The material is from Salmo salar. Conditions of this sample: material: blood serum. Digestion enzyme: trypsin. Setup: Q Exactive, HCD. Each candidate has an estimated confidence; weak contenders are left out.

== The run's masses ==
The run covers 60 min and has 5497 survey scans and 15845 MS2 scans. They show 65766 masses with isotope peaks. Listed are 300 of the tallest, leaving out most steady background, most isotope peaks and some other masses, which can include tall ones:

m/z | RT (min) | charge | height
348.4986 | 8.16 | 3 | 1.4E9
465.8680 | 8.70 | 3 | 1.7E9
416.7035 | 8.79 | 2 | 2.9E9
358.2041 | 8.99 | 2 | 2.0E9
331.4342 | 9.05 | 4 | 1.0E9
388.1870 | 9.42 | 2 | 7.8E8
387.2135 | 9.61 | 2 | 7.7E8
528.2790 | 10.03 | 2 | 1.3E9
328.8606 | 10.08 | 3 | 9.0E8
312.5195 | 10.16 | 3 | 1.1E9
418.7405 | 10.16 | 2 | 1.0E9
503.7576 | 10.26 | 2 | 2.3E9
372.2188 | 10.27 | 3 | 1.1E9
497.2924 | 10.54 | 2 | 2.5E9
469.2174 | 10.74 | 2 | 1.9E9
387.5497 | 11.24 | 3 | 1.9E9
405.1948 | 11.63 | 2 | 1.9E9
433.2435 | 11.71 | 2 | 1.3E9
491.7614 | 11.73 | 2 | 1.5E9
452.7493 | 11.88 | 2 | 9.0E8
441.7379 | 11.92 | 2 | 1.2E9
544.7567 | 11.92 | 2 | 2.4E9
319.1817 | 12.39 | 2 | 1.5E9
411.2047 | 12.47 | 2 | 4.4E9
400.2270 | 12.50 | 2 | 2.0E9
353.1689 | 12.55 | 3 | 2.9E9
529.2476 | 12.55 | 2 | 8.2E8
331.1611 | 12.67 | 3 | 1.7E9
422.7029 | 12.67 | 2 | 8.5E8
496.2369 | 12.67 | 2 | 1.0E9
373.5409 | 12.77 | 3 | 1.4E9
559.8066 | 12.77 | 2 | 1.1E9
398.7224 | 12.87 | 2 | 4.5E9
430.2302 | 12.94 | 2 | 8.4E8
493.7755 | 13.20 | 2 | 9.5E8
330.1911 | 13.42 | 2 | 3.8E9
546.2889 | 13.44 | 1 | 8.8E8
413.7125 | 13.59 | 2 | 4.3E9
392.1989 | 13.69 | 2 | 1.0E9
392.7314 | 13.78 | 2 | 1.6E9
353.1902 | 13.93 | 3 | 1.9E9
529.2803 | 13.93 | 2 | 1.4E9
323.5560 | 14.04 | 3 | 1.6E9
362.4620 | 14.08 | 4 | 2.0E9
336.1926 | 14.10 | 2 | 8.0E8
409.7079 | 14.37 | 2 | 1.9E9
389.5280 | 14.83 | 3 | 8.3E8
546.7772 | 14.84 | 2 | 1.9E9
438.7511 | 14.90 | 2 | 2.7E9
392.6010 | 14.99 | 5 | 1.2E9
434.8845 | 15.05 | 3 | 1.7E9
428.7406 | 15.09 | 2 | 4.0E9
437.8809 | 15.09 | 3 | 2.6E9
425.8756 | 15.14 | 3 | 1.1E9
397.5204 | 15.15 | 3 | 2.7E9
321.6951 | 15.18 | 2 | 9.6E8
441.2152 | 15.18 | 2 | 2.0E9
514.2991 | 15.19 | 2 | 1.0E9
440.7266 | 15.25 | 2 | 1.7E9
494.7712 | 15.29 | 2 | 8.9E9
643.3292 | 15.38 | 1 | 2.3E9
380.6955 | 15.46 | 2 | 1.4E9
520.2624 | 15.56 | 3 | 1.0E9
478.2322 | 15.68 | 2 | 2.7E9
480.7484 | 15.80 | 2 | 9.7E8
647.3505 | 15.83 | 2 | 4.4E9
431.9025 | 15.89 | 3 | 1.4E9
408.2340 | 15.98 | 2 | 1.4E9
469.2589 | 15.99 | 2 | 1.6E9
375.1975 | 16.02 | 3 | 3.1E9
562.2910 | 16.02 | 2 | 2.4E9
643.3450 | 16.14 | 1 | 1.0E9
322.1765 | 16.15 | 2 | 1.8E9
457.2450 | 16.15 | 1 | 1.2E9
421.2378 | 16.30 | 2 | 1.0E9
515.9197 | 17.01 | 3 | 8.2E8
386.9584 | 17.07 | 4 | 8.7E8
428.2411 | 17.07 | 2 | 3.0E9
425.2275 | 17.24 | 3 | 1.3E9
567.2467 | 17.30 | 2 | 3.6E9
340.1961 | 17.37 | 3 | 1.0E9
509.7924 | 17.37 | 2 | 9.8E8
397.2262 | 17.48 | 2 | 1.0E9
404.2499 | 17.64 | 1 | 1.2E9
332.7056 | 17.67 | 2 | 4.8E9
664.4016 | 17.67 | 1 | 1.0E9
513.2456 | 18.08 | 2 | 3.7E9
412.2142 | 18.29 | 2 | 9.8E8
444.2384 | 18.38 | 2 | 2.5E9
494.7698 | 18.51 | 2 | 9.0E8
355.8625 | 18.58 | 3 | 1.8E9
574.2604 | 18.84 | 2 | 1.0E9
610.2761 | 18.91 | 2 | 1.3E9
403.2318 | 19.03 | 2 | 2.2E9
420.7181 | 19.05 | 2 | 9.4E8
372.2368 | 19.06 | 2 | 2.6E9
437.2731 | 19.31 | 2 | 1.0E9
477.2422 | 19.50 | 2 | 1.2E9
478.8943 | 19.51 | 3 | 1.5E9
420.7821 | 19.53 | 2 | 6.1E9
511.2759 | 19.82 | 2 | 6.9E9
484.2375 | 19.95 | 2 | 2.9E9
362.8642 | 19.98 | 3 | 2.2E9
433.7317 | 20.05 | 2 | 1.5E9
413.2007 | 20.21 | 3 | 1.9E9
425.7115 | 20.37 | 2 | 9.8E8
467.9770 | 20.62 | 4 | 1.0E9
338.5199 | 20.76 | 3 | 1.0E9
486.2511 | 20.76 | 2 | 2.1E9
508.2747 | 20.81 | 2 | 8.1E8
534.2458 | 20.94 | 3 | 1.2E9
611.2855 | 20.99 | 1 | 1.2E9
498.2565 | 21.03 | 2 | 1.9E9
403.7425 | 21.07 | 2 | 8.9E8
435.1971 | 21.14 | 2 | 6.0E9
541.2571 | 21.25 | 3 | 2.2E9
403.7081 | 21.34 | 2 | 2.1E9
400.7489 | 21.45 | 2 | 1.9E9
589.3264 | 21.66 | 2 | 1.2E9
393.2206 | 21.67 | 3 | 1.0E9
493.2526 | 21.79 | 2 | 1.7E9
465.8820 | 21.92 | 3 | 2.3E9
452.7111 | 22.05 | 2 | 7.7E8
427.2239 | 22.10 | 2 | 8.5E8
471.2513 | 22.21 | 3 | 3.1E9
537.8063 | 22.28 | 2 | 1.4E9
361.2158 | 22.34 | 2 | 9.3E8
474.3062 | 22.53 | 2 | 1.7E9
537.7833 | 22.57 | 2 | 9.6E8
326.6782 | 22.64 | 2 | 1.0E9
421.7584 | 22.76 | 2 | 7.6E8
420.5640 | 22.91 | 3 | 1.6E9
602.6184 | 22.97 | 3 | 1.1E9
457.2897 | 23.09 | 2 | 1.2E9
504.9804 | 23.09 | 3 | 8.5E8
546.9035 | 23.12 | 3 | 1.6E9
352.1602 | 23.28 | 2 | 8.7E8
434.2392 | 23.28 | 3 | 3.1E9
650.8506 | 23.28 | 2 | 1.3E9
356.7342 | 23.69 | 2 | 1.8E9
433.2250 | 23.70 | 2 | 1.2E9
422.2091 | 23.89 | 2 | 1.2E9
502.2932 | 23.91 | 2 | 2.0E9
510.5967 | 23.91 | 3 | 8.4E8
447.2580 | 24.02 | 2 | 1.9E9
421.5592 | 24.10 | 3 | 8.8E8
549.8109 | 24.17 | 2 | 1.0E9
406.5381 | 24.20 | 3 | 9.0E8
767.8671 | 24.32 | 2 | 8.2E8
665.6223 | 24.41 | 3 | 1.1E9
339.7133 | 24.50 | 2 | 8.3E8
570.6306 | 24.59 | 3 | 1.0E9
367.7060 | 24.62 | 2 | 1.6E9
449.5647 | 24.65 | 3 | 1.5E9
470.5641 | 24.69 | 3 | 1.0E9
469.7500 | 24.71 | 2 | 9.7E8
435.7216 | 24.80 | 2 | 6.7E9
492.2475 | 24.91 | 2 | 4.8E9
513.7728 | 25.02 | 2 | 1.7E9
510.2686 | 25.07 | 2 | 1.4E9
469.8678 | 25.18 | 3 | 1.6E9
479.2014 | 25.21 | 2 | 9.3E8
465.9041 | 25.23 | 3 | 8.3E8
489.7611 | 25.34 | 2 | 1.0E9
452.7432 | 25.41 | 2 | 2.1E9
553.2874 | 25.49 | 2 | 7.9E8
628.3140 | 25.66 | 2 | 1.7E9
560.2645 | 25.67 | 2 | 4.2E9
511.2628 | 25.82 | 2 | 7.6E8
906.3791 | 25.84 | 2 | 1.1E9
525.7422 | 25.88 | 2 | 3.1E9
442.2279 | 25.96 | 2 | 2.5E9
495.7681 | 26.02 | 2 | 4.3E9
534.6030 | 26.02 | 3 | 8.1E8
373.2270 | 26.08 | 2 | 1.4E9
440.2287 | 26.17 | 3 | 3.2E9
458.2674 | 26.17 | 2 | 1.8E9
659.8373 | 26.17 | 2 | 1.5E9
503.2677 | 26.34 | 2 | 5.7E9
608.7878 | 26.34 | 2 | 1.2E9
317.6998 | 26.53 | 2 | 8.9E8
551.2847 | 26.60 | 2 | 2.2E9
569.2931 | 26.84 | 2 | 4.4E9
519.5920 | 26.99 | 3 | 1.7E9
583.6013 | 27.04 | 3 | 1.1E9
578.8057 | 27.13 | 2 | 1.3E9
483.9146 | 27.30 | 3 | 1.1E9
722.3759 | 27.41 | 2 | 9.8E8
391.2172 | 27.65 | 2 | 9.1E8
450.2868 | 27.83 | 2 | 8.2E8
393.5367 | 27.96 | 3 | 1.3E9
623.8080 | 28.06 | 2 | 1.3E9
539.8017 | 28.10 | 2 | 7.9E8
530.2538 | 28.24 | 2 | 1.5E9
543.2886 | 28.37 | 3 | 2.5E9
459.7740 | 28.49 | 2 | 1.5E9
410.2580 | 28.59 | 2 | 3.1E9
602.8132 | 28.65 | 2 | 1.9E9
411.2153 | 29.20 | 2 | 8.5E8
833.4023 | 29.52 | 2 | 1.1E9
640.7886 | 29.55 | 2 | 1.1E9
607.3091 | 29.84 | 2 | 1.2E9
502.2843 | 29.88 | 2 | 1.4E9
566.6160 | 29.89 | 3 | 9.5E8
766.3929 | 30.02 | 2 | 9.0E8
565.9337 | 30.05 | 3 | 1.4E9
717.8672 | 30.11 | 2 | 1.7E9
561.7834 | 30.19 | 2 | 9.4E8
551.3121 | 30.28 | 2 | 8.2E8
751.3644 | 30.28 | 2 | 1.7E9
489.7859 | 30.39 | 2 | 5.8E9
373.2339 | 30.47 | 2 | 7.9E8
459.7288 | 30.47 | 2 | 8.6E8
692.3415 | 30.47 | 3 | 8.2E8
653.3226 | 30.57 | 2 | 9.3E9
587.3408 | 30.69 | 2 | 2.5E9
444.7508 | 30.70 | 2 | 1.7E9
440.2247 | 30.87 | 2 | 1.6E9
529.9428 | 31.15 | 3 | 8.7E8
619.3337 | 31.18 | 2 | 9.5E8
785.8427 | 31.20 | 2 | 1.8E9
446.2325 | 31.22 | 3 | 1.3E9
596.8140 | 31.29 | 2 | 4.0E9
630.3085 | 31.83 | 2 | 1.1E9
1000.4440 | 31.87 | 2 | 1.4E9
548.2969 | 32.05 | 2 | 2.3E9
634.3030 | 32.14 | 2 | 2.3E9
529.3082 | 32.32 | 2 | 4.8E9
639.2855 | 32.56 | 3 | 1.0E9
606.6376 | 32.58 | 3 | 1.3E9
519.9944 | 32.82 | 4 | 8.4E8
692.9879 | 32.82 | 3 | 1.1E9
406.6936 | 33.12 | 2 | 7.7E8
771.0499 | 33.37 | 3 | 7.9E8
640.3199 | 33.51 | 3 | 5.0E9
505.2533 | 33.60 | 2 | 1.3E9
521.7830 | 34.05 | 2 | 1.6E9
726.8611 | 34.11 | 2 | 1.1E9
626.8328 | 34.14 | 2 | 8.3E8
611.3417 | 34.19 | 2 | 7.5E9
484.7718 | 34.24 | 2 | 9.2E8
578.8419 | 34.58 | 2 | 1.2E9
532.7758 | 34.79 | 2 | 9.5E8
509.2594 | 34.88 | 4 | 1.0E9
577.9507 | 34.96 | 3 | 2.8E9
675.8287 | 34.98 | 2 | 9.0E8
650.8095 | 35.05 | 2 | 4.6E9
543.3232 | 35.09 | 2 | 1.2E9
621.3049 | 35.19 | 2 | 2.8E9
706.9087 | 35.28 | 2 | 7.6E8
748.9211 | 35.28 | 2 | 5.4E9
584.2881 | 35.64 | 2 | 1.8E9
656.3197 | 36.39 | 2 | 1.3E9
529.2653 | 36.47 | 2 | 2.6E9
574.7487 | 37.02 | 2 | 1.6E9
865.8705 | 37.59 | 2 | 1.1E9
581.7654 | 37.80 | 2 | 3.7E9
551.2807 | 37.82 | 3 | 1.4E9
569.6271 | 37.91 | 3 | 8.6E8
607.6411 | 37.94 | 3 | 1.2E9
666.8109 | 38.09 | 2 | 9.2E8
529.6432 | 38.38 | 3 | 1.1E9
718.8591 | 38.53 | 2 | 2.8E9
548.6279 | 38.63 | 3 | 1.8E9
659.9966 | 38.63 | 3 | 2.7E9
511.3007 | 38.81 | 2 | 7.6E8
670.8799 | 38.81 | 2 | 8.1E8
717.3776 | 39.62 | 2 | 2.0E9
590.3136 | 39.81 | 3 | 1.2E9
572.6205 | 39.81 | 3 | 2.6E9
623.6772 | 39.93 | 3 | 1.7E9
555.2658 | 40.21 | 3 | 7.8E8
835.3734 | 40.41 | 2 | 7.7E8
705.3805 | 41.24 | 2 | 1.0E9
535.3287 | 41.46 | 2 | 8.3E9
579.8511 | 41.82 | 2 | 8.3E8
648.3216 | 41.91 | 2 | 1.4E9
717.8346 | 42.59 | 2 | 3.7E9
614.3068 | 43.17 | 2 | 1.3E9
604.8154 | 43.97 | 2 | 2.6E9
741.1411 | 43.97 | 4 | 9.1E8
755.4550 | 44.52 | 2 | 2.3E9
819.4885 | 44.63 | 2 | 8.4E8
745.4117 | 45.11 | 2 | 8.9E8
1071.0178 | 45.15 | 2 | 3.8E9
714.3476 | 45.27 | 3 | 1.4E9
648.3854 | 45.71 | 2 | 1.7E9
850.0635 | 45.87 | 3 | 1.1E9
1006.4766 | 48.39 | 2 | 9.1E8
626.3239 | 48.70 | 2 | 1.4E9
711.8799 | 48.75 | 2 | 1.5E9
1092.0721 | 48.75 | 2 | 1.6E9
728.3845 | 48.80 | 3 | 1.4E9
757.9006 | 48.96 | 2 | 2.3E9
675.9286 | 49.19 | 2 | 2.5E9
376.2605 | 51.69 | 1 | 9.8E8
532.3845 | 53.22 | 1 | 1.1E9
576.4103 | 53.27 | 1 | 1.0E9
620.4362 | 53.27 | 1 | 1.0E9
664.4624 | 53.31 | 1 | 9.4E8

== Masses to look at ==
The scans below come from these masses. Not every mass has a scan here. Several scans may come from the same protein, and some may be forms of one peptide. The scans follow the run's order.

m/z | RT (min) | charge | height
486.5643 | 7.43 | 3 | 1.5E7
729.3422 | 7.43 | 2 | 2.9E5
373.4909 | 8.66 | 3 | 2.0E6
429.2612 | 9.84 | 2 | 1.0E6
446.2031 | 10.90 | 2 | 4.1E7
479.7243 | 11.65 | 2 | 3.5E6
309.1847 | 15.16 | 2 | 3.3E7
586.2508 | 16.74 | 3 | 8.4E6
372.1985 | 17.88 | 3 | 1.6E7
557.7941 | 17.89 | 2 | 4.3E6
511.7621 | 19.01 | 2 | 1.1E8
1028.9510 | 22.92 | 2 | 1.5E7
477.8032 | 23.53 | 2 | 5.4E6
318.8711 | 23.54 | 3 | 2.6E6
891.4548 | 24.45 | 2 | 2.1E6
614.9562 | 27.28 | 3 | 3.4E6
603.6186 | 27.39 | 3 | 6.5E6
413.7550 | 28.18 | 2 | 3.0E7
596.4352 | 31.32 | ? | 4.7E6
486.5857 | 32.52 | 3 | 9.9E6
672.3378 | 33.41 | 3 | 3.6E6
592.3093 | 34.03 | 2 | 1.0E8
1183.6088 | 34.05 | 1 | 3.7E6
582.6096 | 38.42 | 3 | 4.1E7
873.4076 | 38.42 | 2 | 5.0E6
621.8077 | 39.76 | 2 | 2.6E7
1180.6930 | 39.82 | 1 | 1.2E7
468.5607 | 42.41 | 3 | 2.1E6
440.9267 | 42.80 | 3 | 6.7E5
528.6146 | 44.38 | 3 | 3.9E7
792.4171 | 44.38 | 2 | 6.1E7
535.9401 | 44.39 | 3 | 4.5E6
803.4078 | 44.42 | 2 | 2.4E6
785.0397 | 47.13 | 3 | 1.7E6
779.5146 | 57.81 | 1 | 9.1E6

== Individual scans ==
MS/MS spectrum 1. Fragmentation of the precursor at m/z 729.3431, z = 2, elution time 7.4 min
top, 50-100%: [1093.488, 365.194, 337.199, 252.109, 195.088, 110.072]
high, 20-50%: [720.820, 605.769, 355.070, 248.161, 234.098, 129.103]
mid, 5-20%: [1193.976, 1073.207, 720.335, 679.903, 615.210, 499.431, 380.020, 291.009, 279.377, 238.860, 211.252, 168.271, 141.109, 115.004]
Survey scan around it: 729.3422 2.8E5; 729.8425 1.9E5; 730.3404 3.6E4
Interpretation: HGGLPC(cam)SGSNKDTK, fairly confident
Labelled peaks: 248.161 is y2, 1093.488 is y10, 195.088 is b2, 252.109 is b3, 365.194 is b4, 605.769 is b12 2+, 129.103 is y1-H2O, 234.098 is b3-H2O, 337.199 is a4, 720.335 is parent-H2O 2+, 110.072 is Imm-H

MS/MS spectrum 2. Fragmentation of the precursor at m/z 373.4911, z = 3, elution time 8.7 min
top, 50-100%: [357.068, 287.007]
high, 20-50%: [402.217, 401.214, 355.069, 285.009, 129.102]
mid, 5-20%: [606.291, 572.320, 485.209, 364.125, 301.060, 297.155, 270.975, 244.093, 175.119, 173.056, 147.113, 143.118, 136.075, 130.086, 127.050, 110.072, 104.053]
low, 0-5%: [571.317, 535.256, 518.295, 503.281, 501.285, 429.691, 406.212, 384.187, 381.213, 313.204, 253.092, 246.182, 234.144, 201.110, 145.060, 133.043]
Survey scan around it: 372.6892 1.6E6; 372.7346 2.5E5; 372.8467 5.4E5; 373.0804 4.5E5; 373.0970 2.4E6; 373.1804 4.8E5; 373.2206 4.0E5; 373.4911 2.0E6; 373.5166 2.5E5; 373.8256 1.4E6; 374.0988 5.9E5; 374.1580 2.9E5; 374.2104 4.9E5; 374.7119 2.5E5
Interpretation: no reliable match

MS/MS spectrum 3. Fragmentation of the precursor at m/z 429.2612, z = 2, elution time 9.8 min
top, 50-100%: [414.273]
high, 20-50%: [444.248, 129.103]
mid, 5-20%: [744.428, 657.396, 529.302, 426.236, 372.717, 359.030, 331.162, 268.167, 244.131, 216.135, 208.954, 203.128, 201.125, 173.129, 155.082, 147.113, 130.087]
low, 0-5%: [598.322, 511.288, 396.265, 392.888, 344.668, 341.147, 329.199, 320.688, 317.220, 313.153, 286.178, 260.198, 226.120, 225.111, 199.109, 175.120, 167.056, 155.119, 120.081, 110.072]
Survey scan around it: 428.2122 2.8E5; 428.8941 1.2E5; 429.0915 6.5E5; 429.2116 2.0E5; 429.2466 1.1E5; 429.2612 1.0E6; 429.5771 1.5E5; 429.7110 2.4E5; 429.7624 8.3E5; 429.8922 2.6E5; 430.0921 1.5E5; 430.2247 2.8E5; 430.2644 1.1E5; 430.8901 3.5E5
Interpretation: LSKDPGLK, fairly confident
Labelled peaks: 147.113 is y1, 260.198 is y2, 317.220 is y3, 414.273 is y4, 529.302 is y5, 657.396 is y6, 329.199 is y6 2+, 744.428 is y7, 372.717 is y7 2+, 201.125 is b2, 444.248 is b4, 598.322 is b6, 129.103 is y1-H2O, 130.087 is y1-NH3, 396.265 is y4-H2O, 511.288 is y5-H2O, 320.688 is y6-NH3 2+, 426.236 is b4-H2O, 173.129 is a2, 155.082 is int PG, 216.135 is int SK, 244.131 is int KD, 268.167 is int PGL, 313.153 is int SKD-H2O, 331.162 is int SKD

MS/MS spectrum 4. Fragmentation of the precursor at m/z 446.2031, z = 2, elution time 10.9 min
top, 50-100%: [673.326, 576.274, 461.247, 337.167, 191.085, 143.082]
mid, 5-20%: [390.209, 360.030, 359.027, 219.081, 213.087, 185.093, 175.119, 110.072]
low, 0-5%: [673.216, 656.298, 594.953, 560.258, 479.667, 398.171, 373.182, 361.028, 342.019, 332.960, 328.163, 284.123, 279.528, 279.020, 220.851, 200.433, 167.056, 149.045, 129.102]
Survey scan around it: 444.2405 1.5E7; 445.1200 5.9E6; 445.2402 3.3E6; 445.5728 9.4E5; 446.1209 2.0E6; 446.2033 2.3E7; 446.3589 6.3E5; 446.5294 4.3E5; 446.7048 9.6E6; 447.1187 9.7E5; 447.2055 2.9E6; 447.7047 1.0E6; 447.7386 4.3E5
Interpretation: M(ox)APDGTQR, leaning
Labelled peaks: 175.119 is y1, 461.247 is y4, 576.274 is y5, 673.326 is y6, 337.167 is y6 2+, 219.081 is b2, 656.298 is y6-NH3, 328.163 is y6-H2O 2+, 191.085 is a2, 185.093 is int PD-CO, 213.087 is int PD, 284.123 is int APD

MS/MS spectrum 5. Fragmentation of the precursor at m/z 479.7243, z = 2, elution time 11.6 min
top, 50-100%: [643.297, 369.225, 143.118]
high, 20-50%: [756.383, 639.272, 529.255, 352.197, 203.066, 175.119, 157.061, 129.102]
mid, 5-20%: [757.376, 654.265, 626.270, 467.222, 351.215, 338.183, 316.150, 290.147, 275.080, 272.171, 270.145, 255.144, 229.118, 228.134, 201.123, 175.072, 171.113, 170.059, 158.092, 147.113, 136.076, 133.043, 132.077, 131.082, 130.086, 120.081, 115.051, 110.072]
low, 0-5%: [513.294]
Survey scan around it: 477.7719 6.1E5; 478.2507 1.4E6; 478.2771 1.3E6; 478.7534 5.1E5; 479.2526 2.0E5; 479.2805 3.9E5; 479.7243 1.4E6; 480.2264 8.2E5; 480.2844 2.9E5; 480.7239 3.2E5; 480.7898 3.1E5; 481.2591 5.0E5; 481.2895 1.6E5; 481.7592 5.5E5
Interpretation: SDINC(cam)PPR, confident
Labelled peaks: 175.119 is y1, 272.171 is y2, 369.225 is y3, 529.255 is y4, 643.297 is y5, 756.383 is y6, 203.066 is b2, 316.150 is b3, 158.092 is y1-NH3, 255.144 is y2-NH3, 351.215 is y3-H2O, 352.197 is y3-NH3, 626.270 is y5-NH3, 175.072 is a2, 201.123 is int DI-CO, 228.134 is int IN, 229.118 is int DI, 275.080 is int NC(cam), 133.043 is Imm-C(cam)

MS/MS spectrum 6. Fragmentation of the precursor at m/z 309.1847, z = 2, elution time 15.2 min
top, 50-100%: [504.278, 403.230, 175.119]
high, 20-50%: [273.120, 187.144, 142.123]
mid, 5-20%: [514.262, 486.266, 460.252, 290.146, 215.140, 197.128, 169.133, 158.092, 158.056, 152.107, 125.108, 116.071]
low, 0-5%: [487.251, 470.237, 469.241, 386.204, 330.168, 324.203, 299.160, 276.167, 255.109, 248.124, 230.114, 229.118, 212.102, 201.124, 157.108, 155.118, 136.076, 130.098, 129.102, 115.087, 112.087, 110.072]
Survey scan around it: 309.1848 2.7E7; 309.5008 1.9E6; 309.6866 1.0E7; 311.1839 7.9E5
Interpretation: LTAGAGK, leaning
Labelled peaks: 403.230 is y5, 504.278 is y6, 215.140 is b2, 129.102 is y1-H2O, 386.204 is y5-NH3, 486.266 is y6-H2O, 487.251 is y6-NH3, 197.128 is b2-H2O, 187.144 is a2, 212.102 is int TAG-H2O, 230.114 is int TAG

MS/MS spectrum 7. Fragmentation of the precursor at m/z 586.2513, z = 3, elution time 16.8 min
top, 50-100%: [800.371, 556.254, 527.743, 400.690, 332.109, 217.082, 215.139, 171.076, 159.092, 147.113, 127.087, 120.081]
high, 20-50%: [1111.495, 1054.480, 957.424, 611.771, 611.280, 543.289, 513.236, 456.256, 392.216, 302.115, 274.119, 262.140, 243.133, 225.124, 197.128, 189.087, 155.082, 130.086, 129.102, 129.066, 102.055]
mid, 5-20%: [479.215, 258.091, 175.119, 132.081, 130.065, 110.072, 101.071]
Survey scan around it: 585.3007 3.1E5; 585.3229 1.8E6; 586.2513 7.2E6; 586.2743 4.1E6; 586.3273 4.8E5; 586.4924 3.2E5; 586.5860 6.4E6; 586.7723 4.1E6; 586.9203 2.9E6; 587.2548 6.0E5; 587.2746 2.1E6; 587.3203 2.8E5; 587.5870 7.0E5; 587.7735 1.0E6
Interpretation: TDDWQGPPSHEDGSTK, fairly confident
Labelled peaks: 147.113 is y1, 392.216 is y4, 957.424 is y9, 479.215 is y9 2+, 1054.480 is y10, 527.743 is y10 2+, 1111.495 is y11, 556.254 is y11 2+, 217.082 is b2, 332.109 is b3, 129.102 is y1-H2O, 130.086 is y1-NH3, 611.280 is y12-H2O 2+, 611.771 is y12-NH3 2+, 189.087 is a2, 127.087 is int GP-CO, 155.082 is int GP, 274.119 is int DW-CO, 302.115 is int DW, 101.071 is Imm-Q, 102.055 is Imm-E, 110.072 is Imm-H

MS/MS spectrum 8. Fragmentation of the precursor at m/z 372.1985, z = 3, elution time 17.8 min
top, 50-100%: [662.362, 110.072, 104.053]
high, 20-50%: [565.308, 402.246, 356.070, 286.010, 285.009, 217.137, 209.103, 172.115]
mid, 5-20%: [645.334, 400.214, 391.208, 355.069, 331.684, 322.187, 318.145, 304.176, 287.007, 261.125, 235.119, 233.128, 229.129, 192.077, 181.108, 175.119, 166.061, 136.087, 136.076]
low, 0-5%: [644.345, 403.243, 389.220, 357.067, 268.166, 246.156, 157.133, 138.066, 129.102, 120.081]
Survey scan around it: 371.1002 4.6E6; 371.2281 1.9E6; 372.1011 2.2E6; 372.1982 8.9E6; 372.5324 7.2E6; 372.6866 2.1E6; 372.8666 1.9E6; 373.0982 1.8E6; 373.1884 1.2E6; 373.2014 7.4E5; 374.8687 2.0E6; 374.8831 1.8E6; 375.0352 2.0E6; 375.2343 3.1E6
Interpretation: MLAHPYGVAR, confident
Labelled peaks: 175.119 is y1, 246.156 is y2, 402.246 is y4, 565.308 is y5, 662.362 is y6, 331.684 is y6 2+, 400.214 is y7 2+, 229.129 is y2-NH3, 645.334 is y6-NH3, 217.137 is a2, 181.108 is int AH-CO, 209.103 is int AH, 233.128 is int PY-CO, 235.119 is int HP, 261.125 is int PY, 318.145 is int PYG, 322.187 is int LAH, 104.053 is Imm-M, 110.072 is Imm-H, 136.076 is Imm-Y

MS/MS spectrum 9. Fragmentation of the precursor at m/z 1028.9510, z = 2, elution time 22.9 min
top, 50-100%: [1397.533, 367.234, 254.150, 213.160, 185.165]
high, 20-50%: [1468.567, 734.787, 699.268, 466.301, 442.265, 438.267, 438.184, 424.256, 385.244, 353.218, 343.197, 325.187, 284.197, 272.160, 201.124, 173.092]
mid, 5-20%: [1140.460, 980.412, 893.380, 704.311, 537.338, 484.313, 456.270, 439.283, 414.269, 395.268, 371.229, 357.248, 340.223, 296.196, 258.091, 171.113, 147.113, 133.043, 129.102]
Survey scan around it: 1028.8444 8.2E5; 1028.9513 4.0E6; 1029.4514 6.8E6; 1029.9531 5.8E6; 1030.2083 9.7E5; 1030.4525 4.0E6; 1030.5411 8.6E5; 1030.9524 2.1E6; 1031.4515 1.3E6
Interpretation: no confident match

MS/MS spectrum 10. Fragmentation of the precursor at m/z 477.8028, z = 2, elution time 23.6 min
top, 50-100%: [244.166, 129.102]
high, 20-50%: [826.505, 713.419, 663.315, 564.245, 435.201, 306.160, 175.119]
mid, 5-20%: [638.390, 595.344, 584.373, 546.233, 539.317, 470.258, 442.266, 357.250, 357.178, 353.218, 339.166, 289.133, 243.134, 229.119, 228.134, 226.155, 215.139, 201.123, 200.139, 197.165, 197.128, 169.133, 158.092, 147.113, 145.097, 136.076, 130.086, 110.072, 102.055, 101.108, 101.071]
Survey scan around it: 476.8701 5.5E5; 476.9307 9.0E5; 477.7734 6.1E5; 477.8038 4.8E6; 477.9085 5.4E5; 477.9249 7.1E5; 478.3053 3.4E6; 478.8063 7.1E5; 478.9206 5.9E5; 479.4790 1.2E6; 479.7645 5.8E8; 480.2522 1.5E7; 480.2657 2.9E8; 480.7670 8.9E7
Interpretation: KLEVQLPK, confident
Labelled peaks: 147.113 is y1, 244.166 is y2, 357.250 is y3, 584.373 is y5, 713.419 is y6, 826.505 is y7, 129.102 is y1-H2O, 130.086 is y1-NH3, 226.155 is y2-H2O, 353.218 is b3-H2O, 101.108 is a1, 339.166 is int EVQ-H2O, 357.178 is int EVQ, 470.258 is int LEVQ, 101.071 is Imm-Q, 102.055 is Imm-E

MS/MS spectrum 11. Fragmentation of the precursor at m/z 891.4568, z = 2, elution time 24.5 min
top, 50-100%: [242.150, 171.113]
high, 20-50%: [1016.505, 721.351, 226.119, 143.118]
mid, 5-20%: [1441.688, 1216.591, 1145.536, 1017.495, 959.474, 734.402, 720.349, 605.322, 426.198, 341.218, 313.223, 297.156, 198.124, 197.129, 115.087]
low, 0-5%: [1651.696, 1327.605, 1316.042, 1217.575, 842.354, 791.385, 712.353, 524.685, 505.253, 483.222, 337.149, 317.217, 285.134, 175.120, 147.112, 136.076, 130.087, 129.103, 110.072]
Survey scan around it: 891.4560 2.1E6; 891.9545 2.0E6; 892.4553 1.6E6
Interpretation: AVAVPQAEGPAADNSSGLK, confident
Labelled peaks: 147.112 is y1, 317.217 is y3, 605.322 is y6, 720.349 is y7, 791.385 is y8, 959.474 is y10, 1016.505 is y11, 1145.536 is y12, 1216.591 is y13, 1441.688 is y15, 721.351 is y15 2+, 171.113 is b2, 242.150 is b3, 341.218 is b4, 129.103 is y1-H2O, 130.087 is y1-NH3, 1327.605 is y14-NH3, 712.353 is y15-H2O 2+, 143.118 is a2, 313.223 is a4, 197.129 is int VP, 198.124 is int PQ-CO, 226.119 is int PQ, 297.156 is int PQA, 426.198 is int PQAE, 483.222 is int PQAEG

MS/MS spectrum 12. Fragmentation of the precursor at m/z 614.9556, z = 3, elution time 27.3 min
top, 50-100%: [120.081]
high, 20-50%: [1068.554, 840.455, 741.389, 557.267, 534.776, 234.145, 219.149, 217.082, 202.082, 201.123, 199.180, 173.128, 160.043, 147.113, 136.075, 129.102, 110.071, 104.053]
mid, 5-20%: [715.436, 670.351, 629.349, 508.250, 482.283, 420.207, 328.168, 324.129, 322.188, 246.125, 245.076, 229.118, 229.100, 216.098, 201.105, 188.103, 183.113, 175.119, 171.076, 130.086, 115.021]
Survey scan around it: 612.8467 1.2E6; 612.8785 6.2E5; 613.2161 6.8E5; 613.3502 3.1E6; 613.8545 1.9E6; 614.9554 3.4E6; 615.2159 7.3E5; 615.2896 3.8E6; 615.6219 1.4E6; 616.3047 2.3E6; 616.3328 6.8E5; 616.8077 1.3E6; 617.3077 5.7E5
Interpretation: ISNTDEDPMVAIHADSK, confident
Labelled peaks: 147.113 is y1, 234.145 is y2, 420.207 is y4, 557.267 is y5, 670.351 is y6, 741.389 is y7, 840.455 is y8, 1068.554 is y10, 534.776 is y10 2+, 201.123 is b2, 129.102 is y1-H2O, 130.086 is y1-NH3, 183.113 is b2-H2O, 173.128 is a2, 188.103 is int NT-CO, 201.105 is int PM-CO, 202.082 is int SN, 216.098 is int NT, 217.082 is int TD, 229.100 is int PM, 245.076 is int DE, 322.188 is int AIH, 324.129 is int HAD, 328.168 is int PMV, 104.053 is Imm-M, 110.071 is Imm-H

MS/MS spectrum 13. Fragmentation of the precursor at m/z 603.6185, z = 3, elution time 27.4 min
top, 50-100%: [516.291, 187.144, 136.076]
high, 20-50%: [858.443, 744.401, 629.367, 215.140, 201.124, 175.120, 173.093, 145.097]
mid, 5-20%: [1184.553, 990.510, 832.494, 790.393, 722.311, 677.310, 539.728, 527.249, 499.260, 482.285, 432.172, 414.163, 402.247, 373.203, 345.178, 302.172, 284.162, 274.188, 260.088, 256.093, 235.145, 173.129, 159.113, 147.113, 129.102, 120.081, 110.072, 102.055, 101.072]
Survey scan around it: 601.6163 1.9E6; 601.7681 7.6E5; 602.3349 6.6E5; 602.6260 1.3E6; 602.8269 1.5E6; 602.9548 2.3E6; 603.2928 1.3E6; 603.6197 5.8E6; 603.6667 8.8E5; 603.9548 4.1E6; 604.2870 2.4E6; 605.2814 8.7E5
Interpretation: TASGDIENYNDINQVR, confident
Labelled peaks: 175.120 is y1, 274.188 is y2, 402.247 is y3, 516.291 is y4, 744.401 is y6, 858.443 is y7, 173.093 is b2, 432.172 is b5, 499.260 is y4-NH3, 414.163 is b5-H2O, 527.249 is b6-H2O, 145.097 is a2, 260.088 is int SGD, 101.072 is Imm-Q, 102.055 is Imm-E, 136.076 is Imm-Y

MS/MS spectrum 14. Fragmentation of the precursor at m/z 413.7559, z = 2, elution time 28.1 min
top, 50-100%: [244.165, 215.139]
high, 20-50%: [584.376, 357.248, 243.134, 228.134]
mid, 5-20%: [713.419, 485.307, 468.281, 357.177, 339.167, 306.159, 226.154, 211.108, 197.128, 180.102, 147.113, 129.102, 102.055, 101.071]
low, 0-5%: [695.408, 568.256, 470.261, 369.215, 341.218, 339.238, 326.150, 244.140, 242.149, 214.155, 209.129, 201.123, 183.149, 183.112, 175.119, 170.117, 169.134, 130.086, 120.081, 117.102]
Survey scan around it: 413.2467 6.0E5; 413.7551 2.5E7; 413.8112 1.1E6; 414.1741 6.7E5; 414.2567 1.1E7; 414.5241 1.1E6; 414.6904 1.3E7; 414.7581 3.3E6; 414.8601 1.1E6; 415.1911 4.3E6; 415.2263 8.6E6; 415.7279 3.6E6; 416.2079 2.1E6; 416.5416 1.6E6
Compared with scan 10, this peptide measures about 128.09 Da lighter. Recurring here: scan 10's y1, y2, y3, y5 and y6.
Interpretation: LEVQLPK, confident
Labelled peaks: 147.113 is y1, 244.165 is y2, 357.248 is y3, 485.307 is y4, 584.376 is y5, 713.419 is y6, 243.134 is b2, 470.261 is b4, 129.102 is y1-H2O, 130.086 is y1-NH3, 226.154 is y2-H2O, 339.238 is y3-H2O, 468.281 is y4-NH3, 695.408 is y6-H2O, 215.139 is a2, 214.155 is int QL-CO, 228.134 is int VQ, 242.149 is int QL, 339.167 is int EVQ-H2O, 341.218 is int VQL, 357.177 is int EVQ, 101.071 is Imm-Q, 102.055 is Imm-E

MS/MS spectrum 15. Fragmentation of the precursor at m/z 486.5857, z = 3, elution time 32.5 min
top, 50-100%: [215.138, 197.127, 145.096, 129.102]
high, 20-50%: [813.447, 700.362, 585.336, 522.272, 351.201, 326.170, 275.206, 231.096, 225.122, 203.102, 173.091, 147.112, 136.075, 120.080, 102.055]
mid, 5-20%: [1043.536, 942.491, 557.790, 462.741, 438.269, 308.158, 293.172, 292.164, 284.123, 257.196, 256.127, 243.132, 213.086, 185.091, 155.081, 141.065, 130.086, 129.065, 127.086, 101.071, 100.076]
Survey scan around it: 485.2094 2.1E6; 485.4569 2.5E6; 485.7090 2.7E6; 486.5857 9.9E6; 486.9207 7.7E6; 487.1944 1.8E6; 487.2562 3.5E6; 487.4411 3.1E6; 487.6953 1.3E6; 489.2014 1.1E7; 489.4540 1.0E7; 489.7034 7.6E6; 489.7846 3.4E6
Interpretation: ELTATELDFYKK, fairly confident
Labelled peaks: 147.112 is y1, 275.206 is y2, 438.269 is y3, 585.336 is y4, 293.172 is y4 2+, 700.362 is y5, 813.447 is y6, 942.491 is y7, 1043.536 is y8, 522.272 is y8 2+, 557.790 is y9 2+, 243.132 is b2, 129.102 is y1-H2O, 130.086 is y1-NH3, 257.196 is y2-H2O, 462.741 is y7-H2O 2+, 225.122 is b2-H2O, 326.170 is b3-H2O, 102.055 is a1, 215.138 is a2, 145.096 is int TA-CO, 155.081 is int TA-H2O, 173.091 is int TA, 203.102 is int TE-CO, 213.086 is int TE-H2O, 231.096 is int TE, 292.164 is int YK, 120.080 is Imm-F, 136.075 is Imm-Y

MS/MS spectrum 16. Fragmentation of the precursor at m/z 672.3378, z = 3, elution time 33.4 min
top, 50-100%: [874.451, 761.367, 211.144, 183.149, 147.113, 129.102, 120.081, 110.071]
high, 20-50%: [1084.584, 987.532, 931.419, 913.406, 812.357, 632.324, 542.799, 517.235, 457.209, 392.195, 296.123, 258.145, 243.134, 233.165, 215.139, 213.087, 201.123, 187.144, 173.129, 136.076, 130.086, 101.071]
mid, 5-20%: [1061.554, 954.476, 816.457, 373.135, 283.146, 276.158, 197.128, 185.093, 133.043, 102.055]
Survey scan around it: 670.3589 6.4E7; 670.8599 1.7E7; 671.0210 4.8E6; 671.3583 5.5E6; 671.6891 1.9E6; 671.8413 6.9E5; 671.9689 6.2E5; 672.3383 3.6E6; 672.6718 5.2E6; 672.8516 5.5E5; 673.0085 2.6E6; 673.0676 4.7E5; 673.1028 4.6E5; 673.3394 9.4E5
Interpretation: KDLC(cam)PDTTPLLEDQIEK, confident
Labelled peaks: 147.113 is y1, 276.158 is y2, 632.324 is y5, 761.367 is y6, 874.451 is y7, 987.532 is y8, 1084.584 is y9, 542.799 is y9 2+, 931.419 is b8, 129.102 is y1-H2O, 130.086 is y1-NH3, 258.145 is y2-H2O, 812.357 is b7-H2O, 913.406 is b8-H2O, 457.209 is b8-H2O 2+, 373.135 is int EDQ, 101.071 is Imm-Q, 102.055 is Imm-E, 133.043 is Imm-C(cam)

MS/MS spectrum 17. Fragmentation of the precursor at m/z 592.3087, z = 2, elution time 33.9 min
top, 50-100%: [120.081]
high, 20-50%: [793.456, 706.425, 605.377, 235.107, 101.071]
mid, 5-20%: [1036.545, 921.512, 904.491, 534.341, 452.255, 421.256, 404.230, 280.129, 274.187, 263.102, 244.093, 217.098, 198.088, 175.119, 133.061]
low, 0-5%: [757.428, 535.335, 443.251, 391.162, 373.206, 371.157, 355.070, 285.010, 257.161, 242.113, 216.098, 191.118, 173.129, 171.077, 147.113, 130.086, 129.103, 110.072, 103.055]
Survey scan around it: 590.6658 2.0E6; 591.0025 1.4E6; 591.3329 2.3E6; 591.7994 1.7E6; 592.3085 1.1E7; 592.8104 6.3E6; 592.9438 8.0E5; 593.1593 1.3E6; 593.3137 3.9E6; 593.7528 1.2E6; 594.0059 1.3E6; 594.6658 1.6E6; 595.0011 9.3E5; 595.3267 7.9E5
Interpretation: FDQSTALFVR, confident
Labelled peaks: 175.119 is y1, 274.187 is y2, 421.256 is y3, 534.341 is y4, 605.377 is y5, 706.425 is y6, 793.456 is y7, 921.512 is y8, 1036.545 is y9, 263.102 is b2, 391.162 is b3, 257.161 is y2-NH3, 404.230 is y3-NH3, 904.491 is y8-NH3, 452.255 is y8-H2O 2+, 235.107 is a2, 198.088 is int QS-H2O, 216.098 is int QS, 244.093 is int DQ, 373.206 is int STAL, 101.071 is Imm-Q, 120.081 is Imm-F

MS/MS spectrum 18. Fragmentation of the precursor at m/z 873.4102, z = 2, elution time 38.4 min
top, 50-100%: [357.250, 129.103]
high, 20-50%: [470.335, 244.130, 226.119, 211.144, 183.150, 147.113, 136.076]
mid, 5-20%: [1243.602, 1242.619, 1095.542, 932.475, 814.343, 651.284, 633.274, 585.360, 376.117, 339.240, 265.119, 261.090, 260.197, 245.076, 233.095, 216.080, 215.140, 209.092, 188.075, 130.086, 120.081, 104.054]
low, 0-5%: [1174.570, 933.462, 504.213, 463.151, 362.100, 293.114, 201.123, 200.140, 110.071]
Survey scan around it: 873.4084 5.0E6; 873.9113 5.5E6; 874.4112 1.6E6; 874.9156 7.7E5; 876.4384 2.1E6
Interpretation: MEDKFYTMDDIPLK, confident
Labelled peaks: 147.113 is y1, 260.197 is y2, 357.250 is y3, 470.335 is y4, 585.360 is y5, 932.475 is y8, 1095.542 is y9, 1242.619 is y10, 261.090 is b2, 376.117 is b3, 504.213 is b4, 651.284 is b5, 814.343 is b6, 129.103 is y1-H2O, 130.086 is y1-NH3, 339.240 is y3-H2O, 633.274 is b5-H2O, 233.095 is a2, 183.150 is int IP-CO, 211.144 is int IP, 244.130 is int DK, 245.076 is int ED, 265.119 is int YT, 362.100 is int MDD, 463.151 is int TMDD, 104.054 is Imm-M, 120.081 is Imm-F, 136.076 is Imm-Y

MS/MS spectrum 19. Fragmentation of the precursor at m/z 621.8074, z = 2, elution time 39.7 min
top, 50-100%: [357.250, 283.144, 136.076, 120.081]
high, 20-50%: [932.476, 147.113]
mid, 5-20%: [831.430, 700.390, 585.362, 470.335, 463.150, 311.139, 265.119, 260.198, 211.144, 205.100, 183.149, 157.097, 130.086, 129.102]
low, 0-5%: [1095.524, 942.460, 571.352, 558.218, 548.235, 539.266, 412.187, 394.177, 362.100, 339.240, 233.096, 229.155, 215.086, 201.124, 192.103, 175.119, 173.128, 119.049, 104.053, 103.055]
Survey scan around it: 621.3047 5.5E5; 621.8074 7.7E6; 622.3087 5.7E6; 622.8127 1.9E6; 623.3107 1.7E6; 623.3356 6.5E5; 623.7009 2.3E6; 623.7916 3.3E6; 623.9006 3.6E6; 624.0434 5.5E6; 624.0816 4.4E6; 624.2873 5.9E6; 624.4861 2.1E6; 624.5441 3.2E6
Against scan 18, the neutral mass is about 503.21 Da lighter. Recurring here: that scan's y1, y2, y3, y4, y5 and y8. Moved by the same mass: scan 18's b6 to 311.139 (b2 here).
Interpretation: FYTMDDIPLK, confident
Labelled peaks: 147.113 is y1, 260.198 is y2, 357.250 is y3, 470.335 is y4, 585.362 is y5, 700.390 is y6, 831.430 is y7, 932.476 is y8, 311.139 is b2, 412.187 is b3, 129.102 is y1-H2O, 130.086 is y1-NH3, 339.240 is y3-H2O, 539.266 is y9-H2O 2+, 394.177 is b3-H2O, 283.144 is a2, 183.149 is int IP-CO, 205.100 is int TM-CO, 211.144 is int IP, 215.086 is int TM-H2O, 233.096 is int TM, 265.119 is int YT, 362.100 is int MDD, 463.150 is int TMDD, 104.053 is Imm-M, 120.081 is Imm-F, 136.076 is Imm-Y

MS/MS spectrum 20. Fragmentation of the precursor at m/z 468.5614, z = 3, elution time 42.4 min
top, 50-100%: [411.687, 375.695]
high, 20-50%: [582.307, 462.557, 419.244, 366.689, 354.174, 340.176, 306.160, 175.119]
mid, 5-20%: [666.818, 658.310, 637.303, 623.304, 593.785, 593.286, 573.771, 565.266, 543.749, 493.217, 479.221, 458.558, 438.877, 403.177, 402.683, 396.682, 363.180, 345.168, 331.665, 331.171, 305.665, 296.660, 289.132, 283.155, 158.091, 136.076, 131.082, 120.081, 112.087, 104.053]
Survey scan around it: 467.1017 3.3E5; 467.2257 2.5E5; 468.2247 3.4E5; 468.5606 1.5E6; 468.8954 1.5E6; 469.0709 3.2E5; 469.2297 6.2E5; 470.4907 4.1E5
Interpretation: ASVALINDYIMR and a calcium ion in place of two protons (+37.947 Da), position not fixed by the fragments, fairly confident
Labelled peaks: 175.119 is y1, 306.160 is y2, 419.244 is y3, 582.307 is y4, 573.771 is y9 2+, 623.304 is y10 2+, 666.818 is y11 2+, 158.091 is y1-NH3, 289.132 is y2-NH3, 658.310 is y11-NH3 2+, 131.082 is a2, 462.557 is parent-H2O 3+, 104.053 is Imm-M, 112.087 is Imm-R-NH3, 136.076 is Imm-Y

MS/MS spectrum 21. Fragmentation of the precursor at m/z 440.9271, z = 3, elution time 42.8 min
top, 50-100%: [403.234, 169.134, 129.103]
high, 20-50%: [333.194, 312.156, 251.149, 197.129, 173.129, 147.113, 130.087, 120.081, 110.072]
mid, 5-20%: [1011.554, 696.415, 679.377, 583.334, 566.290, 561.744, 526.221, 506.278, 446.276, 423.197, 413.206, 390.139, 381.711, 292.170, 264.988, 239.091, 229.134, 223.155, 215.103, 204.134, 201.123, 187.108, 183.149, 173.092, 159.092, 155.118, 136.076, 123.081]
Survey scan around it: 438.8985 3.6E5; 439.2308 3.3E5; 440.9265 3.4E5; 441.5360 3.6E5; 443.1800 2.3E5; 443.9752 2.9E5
Interpretation: IPVDTVLHIWK, confident
Labelled peaks: 147.113 is y1, 333.194 is y2, 446.276 is y3, 583.334 is y4, 292.170 is y4 2+, 696.415 is y5, 1011.554 is y8, 506.278 is y8 2+, 403.234 is y10 3+, 129.103 is y1-H2O, 130.087 is y1-NH3, 183.149 is a2, 312.156 is int PVD, 110.072 is Imm-H, 159.092 is Imm-W

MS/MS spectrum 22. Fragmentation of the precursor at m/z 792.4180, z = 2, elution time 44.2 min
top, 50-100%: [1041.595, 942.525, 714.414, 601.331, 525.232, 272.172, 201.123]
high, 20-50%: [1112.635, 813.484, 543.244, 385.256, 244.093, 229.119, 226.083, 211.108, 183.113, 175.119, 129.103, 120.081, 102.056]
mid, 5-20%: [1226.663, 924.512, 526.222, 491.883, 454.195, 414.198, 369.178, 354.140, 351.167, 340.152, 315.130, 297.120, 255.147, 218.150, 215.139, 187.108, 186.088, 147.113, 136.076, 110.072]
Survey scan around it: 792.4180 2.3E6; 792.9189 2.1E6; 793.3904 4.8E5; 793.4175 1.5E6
Interpretation: EVENAVEVISEIPR, confident
Labelled peaks: 175.119 is y1, 272.172 is y2, 385.256 is y3, 601.331 is y5, 714.414 is y6, 813.484 is y7, 942.525 is y8, 1041.595 is y9, 1112.635 is y10, 229.119 is b2, 543.244 is b5, 255.147 is y2-NH3, 924.512 is y8-H2O, 211.108 is b2-H2O, 340.152 is b3-H2O, 454.195 is b4-H2O, 525.232 is b5-H2O, 102.056 is a1, 201.123 is a2, 186.088 is int NA, 226.083 is int EN-H2O, 244.093 is int EN, 297.120 is int ENA-H2O, 315.130 is int ENA, 414.198 is int VENA

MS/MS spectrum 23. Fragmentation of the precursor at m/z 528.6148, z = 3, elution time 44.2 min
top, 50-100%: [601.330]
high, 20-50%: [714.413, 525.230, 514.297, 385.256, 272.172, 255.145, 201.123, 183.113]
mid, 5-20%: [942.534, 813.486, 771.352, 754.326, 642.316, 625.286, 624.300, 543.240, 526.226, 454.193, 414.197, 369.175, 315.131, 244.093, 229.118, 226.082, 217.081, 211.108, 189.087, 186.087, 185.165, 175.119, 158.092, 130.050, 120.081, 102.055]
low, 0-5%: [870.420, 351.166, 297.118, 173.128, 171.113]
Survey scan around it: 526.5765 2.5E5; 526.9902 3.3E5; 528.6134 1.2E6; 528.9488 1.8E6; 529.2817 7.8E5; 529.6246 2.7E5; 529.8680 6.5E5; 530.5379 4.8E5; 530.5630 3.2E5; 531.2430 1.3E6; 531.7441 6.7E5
Same neutral mass as scan 22, in a different charge state and at about the same time. Recurring here: scan 22's b5, y1, y2, y3, y5, y6, y7 and y8.
Interpretation: EVENAVEVISEIPR, confident
Labelled peaks: 175.119 is y1, 272.172 is y2, 385.256 is y3, 514.297 is y4, 601.330 is y5, 714.413 is y6, 813.486 is y7, 942.534 is y8, 229.118 is b2, 543.240 is b5, 771.352 is b7, 870.420 is b8, 158.092 is y1-NH3, 255.145 is y2-NH3, 211.108 is b2-H2O, 454.193 is b4-H2O, 525.230 is b5-H2O, 624.300 is b6-H2O, 625.286 is b6-NH3, 754.326 is b7-NH3, 102.055 is a1, 201.123 is a2, 171.113 is int AV, 186.087 is int NA, 189.087 is int SE-CO, 217.081 is int SE, 226.082 is int EN-H2O, 244.093 is int EN, 297.118 is int ENA-H2O, 315.131 is int ENA, 414.197 is int VENA

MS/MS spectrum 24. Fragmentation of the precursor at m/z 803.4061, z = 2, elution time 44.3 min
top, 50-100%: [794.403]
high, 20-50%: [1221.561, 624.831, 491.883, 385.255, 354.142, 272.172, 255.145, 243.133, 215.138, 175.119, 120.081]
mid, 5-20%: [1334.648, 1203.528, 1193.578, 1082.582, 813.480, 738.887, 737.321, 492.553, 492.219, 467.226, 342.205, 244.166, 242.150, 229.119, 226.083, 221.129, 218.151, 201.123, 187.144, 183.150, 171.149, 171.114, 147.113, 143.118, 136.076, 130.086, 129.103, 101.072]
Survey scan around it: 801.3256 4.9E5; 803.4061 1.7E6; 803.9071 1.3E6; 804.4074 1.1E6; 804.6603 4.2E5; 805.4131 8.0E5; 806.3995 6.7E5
Against scan 23, the neutral mass is about 21.98 Da heavier. Shared peaks include scan 23's b2, y1, y2, y3 and y7.
Interpretation: EVENAVEVISEIPR + a sodium ion in place of a proton (+21.982 Da) (site open), fairly confident
Labelled peaks: 175.119 is y1, 272.172 is y2, 385.255 is y3, 813.480 is y7, 624.831 is y11 2+, 738.887 is y13 2+, 229.119 is b2, 1221.561 is b11, 1334.648 is b12, 255.145 is y2-NH3, 201.123 is a2, 794.403 is parent-H2O 2+, 143.118 is int AV-CO, 171.114 is int AV, 215.138 is int EI-CO, 243.133 is int EI

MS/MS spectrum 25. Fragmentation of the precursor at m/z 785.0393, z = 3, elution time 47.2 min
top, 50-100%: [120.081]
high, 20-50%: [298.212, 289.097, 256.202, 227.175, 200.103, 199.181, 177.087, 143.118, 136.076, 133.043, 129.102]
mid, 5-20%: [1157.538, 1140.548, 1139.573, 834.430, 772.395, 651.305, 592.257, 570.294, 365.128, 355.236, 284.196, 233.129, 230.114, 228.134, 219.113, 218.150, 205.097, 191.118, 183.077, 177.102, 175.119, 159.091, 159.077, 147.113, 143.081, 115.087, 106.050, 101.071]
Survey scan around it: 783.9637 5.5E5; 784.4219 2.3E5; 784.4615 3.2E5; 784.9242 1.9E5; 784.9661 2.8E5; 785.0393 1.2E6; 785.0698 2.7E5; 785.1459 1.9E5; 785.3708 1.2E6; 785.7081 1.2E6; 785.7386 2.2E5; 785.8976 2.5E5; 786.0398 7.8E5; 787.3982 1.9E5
Interpretation: no peptide assigned

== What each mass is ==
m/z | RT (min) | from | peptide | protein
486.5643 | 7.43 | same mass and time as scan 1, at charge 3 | HGGLPC(cam)SGSNKDTK | Properdin (A0A1S3LII4)
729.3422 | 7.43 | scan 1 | HGGLPC(cam)SGSNKDTK | Properdin (A0A1S3LII4)
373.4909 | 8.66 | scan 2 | not assigned | -
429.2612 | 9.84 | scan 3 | LSKDPGLK | serpina10b
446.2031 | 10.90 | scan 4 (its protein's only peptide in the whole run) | M(ox)APDGTQR (uncertain) | lrp2b, if the peptide is right (rests on one peptide)
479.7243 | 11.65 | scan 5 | SDINC(cam)PPR | Carboxypeptidase N subunit 2 (A0A1S3QZ02)
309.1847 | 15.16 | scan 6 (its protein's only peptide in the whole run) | LTAGAGK (uncertain) | inositol-polyphosphate 5-phosphatase (A0A1S3N3N5), if the peptide is right (rests on one peptide)
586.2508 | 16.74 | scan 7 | TDDWQGPPSHEDGSTK | Alpha-amylase (A0ABM3EGJ1)
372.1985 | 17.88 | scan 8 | MLAHPYGVAR | Alpha-amylase (A0ABM3EGJ1)
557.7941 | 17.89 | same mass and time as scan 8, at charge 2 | MLAHPYGVAR | Alpha-amylase (A0ABM3EGJ1)
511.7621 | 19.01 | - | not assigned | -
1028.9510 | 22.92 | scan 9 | not assigned | -
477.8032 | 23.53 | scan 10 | KLEVQLPK | serpina10b
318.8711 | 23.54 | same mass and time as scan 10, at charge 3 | KLEVQLPK | serpina10b
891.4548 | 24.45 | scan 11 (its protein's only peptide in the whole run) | AVAVPQAEGPAADNSSGLK | Dorsalin-1 (A0A1S3LUZ4) (rests on one peptide)
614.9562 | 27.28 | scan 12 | ISNTDEDPMVAIHADSK | Alpha-amylase (A0ABM3EGJ1)
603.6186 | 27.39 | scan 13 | TASGDIENYNDINQVR | Alpha-amylase (A0ABM3EGJ1)
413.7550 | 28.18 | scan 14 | LEVQLPK | serpina10b
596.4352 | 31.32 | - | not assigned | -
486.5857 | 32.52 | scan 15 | ELTATELDFYKK | Uncharacterized protein LOC106573538 (A0A1S3MLN9)
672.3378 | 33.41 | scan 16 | KDLC(cam)PDTTPLLEDQIEK | a variant or close relative of Uncharacterized protein LOC106573538 (A0A1S3MLN9)
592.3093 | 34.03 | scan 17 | FDQSTALFVR | serpina10b
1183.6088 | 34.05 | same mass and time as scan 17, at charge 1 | FDQSTALFVR | serpina10b
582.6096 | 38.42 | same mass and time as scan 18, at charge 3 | MEDKFYTMDDIPLK | serpina10b
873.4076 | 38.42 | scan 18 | MEDKFYTMDDIPLK | serpina10b
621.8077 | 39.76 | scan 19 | FYTMDDIPLK | serpina10b
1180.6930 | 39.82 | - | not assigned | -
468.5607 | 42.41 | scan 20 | ASVALINDYIMR and a calcium ion in place of two protons (+37.947 Da), position not fixed by the fragments | serpina10b
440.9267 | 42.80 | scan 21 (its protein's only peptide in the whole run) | IPVDTVLHIWK | HEXA (rests on one peptide)
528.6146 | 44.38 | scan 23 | EVENAVEVISEIPR | Uncharacterized protein LOC106573538 (A0A1S3MLN9)
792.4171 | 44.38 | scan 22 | EVENAVEVISEIPR | Uncharacterized protein LOC106573538 (A0A1S3MLN9)
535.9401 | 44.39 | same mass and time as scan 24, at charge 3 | EVENAVEVISEIPR + a sodium ion in place of a proton (+21.982 Da) (site open) | Uncharacterized protein LOC106573538 (A0A1S3MLN9)
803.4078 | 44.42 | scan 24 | EVENAVEVISEIPR + a sodium ion in place of a proton (+21.982 Da) (site open) | Uncharacterized protein LOC106573538 (A0A1S3MLN9)
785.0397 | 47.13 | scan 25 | not assigned | -
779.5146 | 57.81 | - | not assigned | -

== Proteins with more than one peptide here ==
- Scans 3, 10, 14, 17, 18, 19 and 20: 7 peptides of Protein Z-dependent protease inhibitor (serpina10b, A0A1S3SPJ9). These scans cover residues 118-127, 158-169, 230-243, 291-298 and 329-336 of its 402 residues.
- Scans 7, 8, 12 and 13: 4 peptides of Alpha-amylase (LOC100136478, A0ABM3EGJ1). These scans cover residues 159-174, 344-353, 363-378 and 489-505 of its 506 residues.
- Scans 15, 16, 22, 23 and 24: 3 peptides of Uncharacterized protein LOC106573538 (LOC106573538, A0A1S3MLN9) or of its close relatives.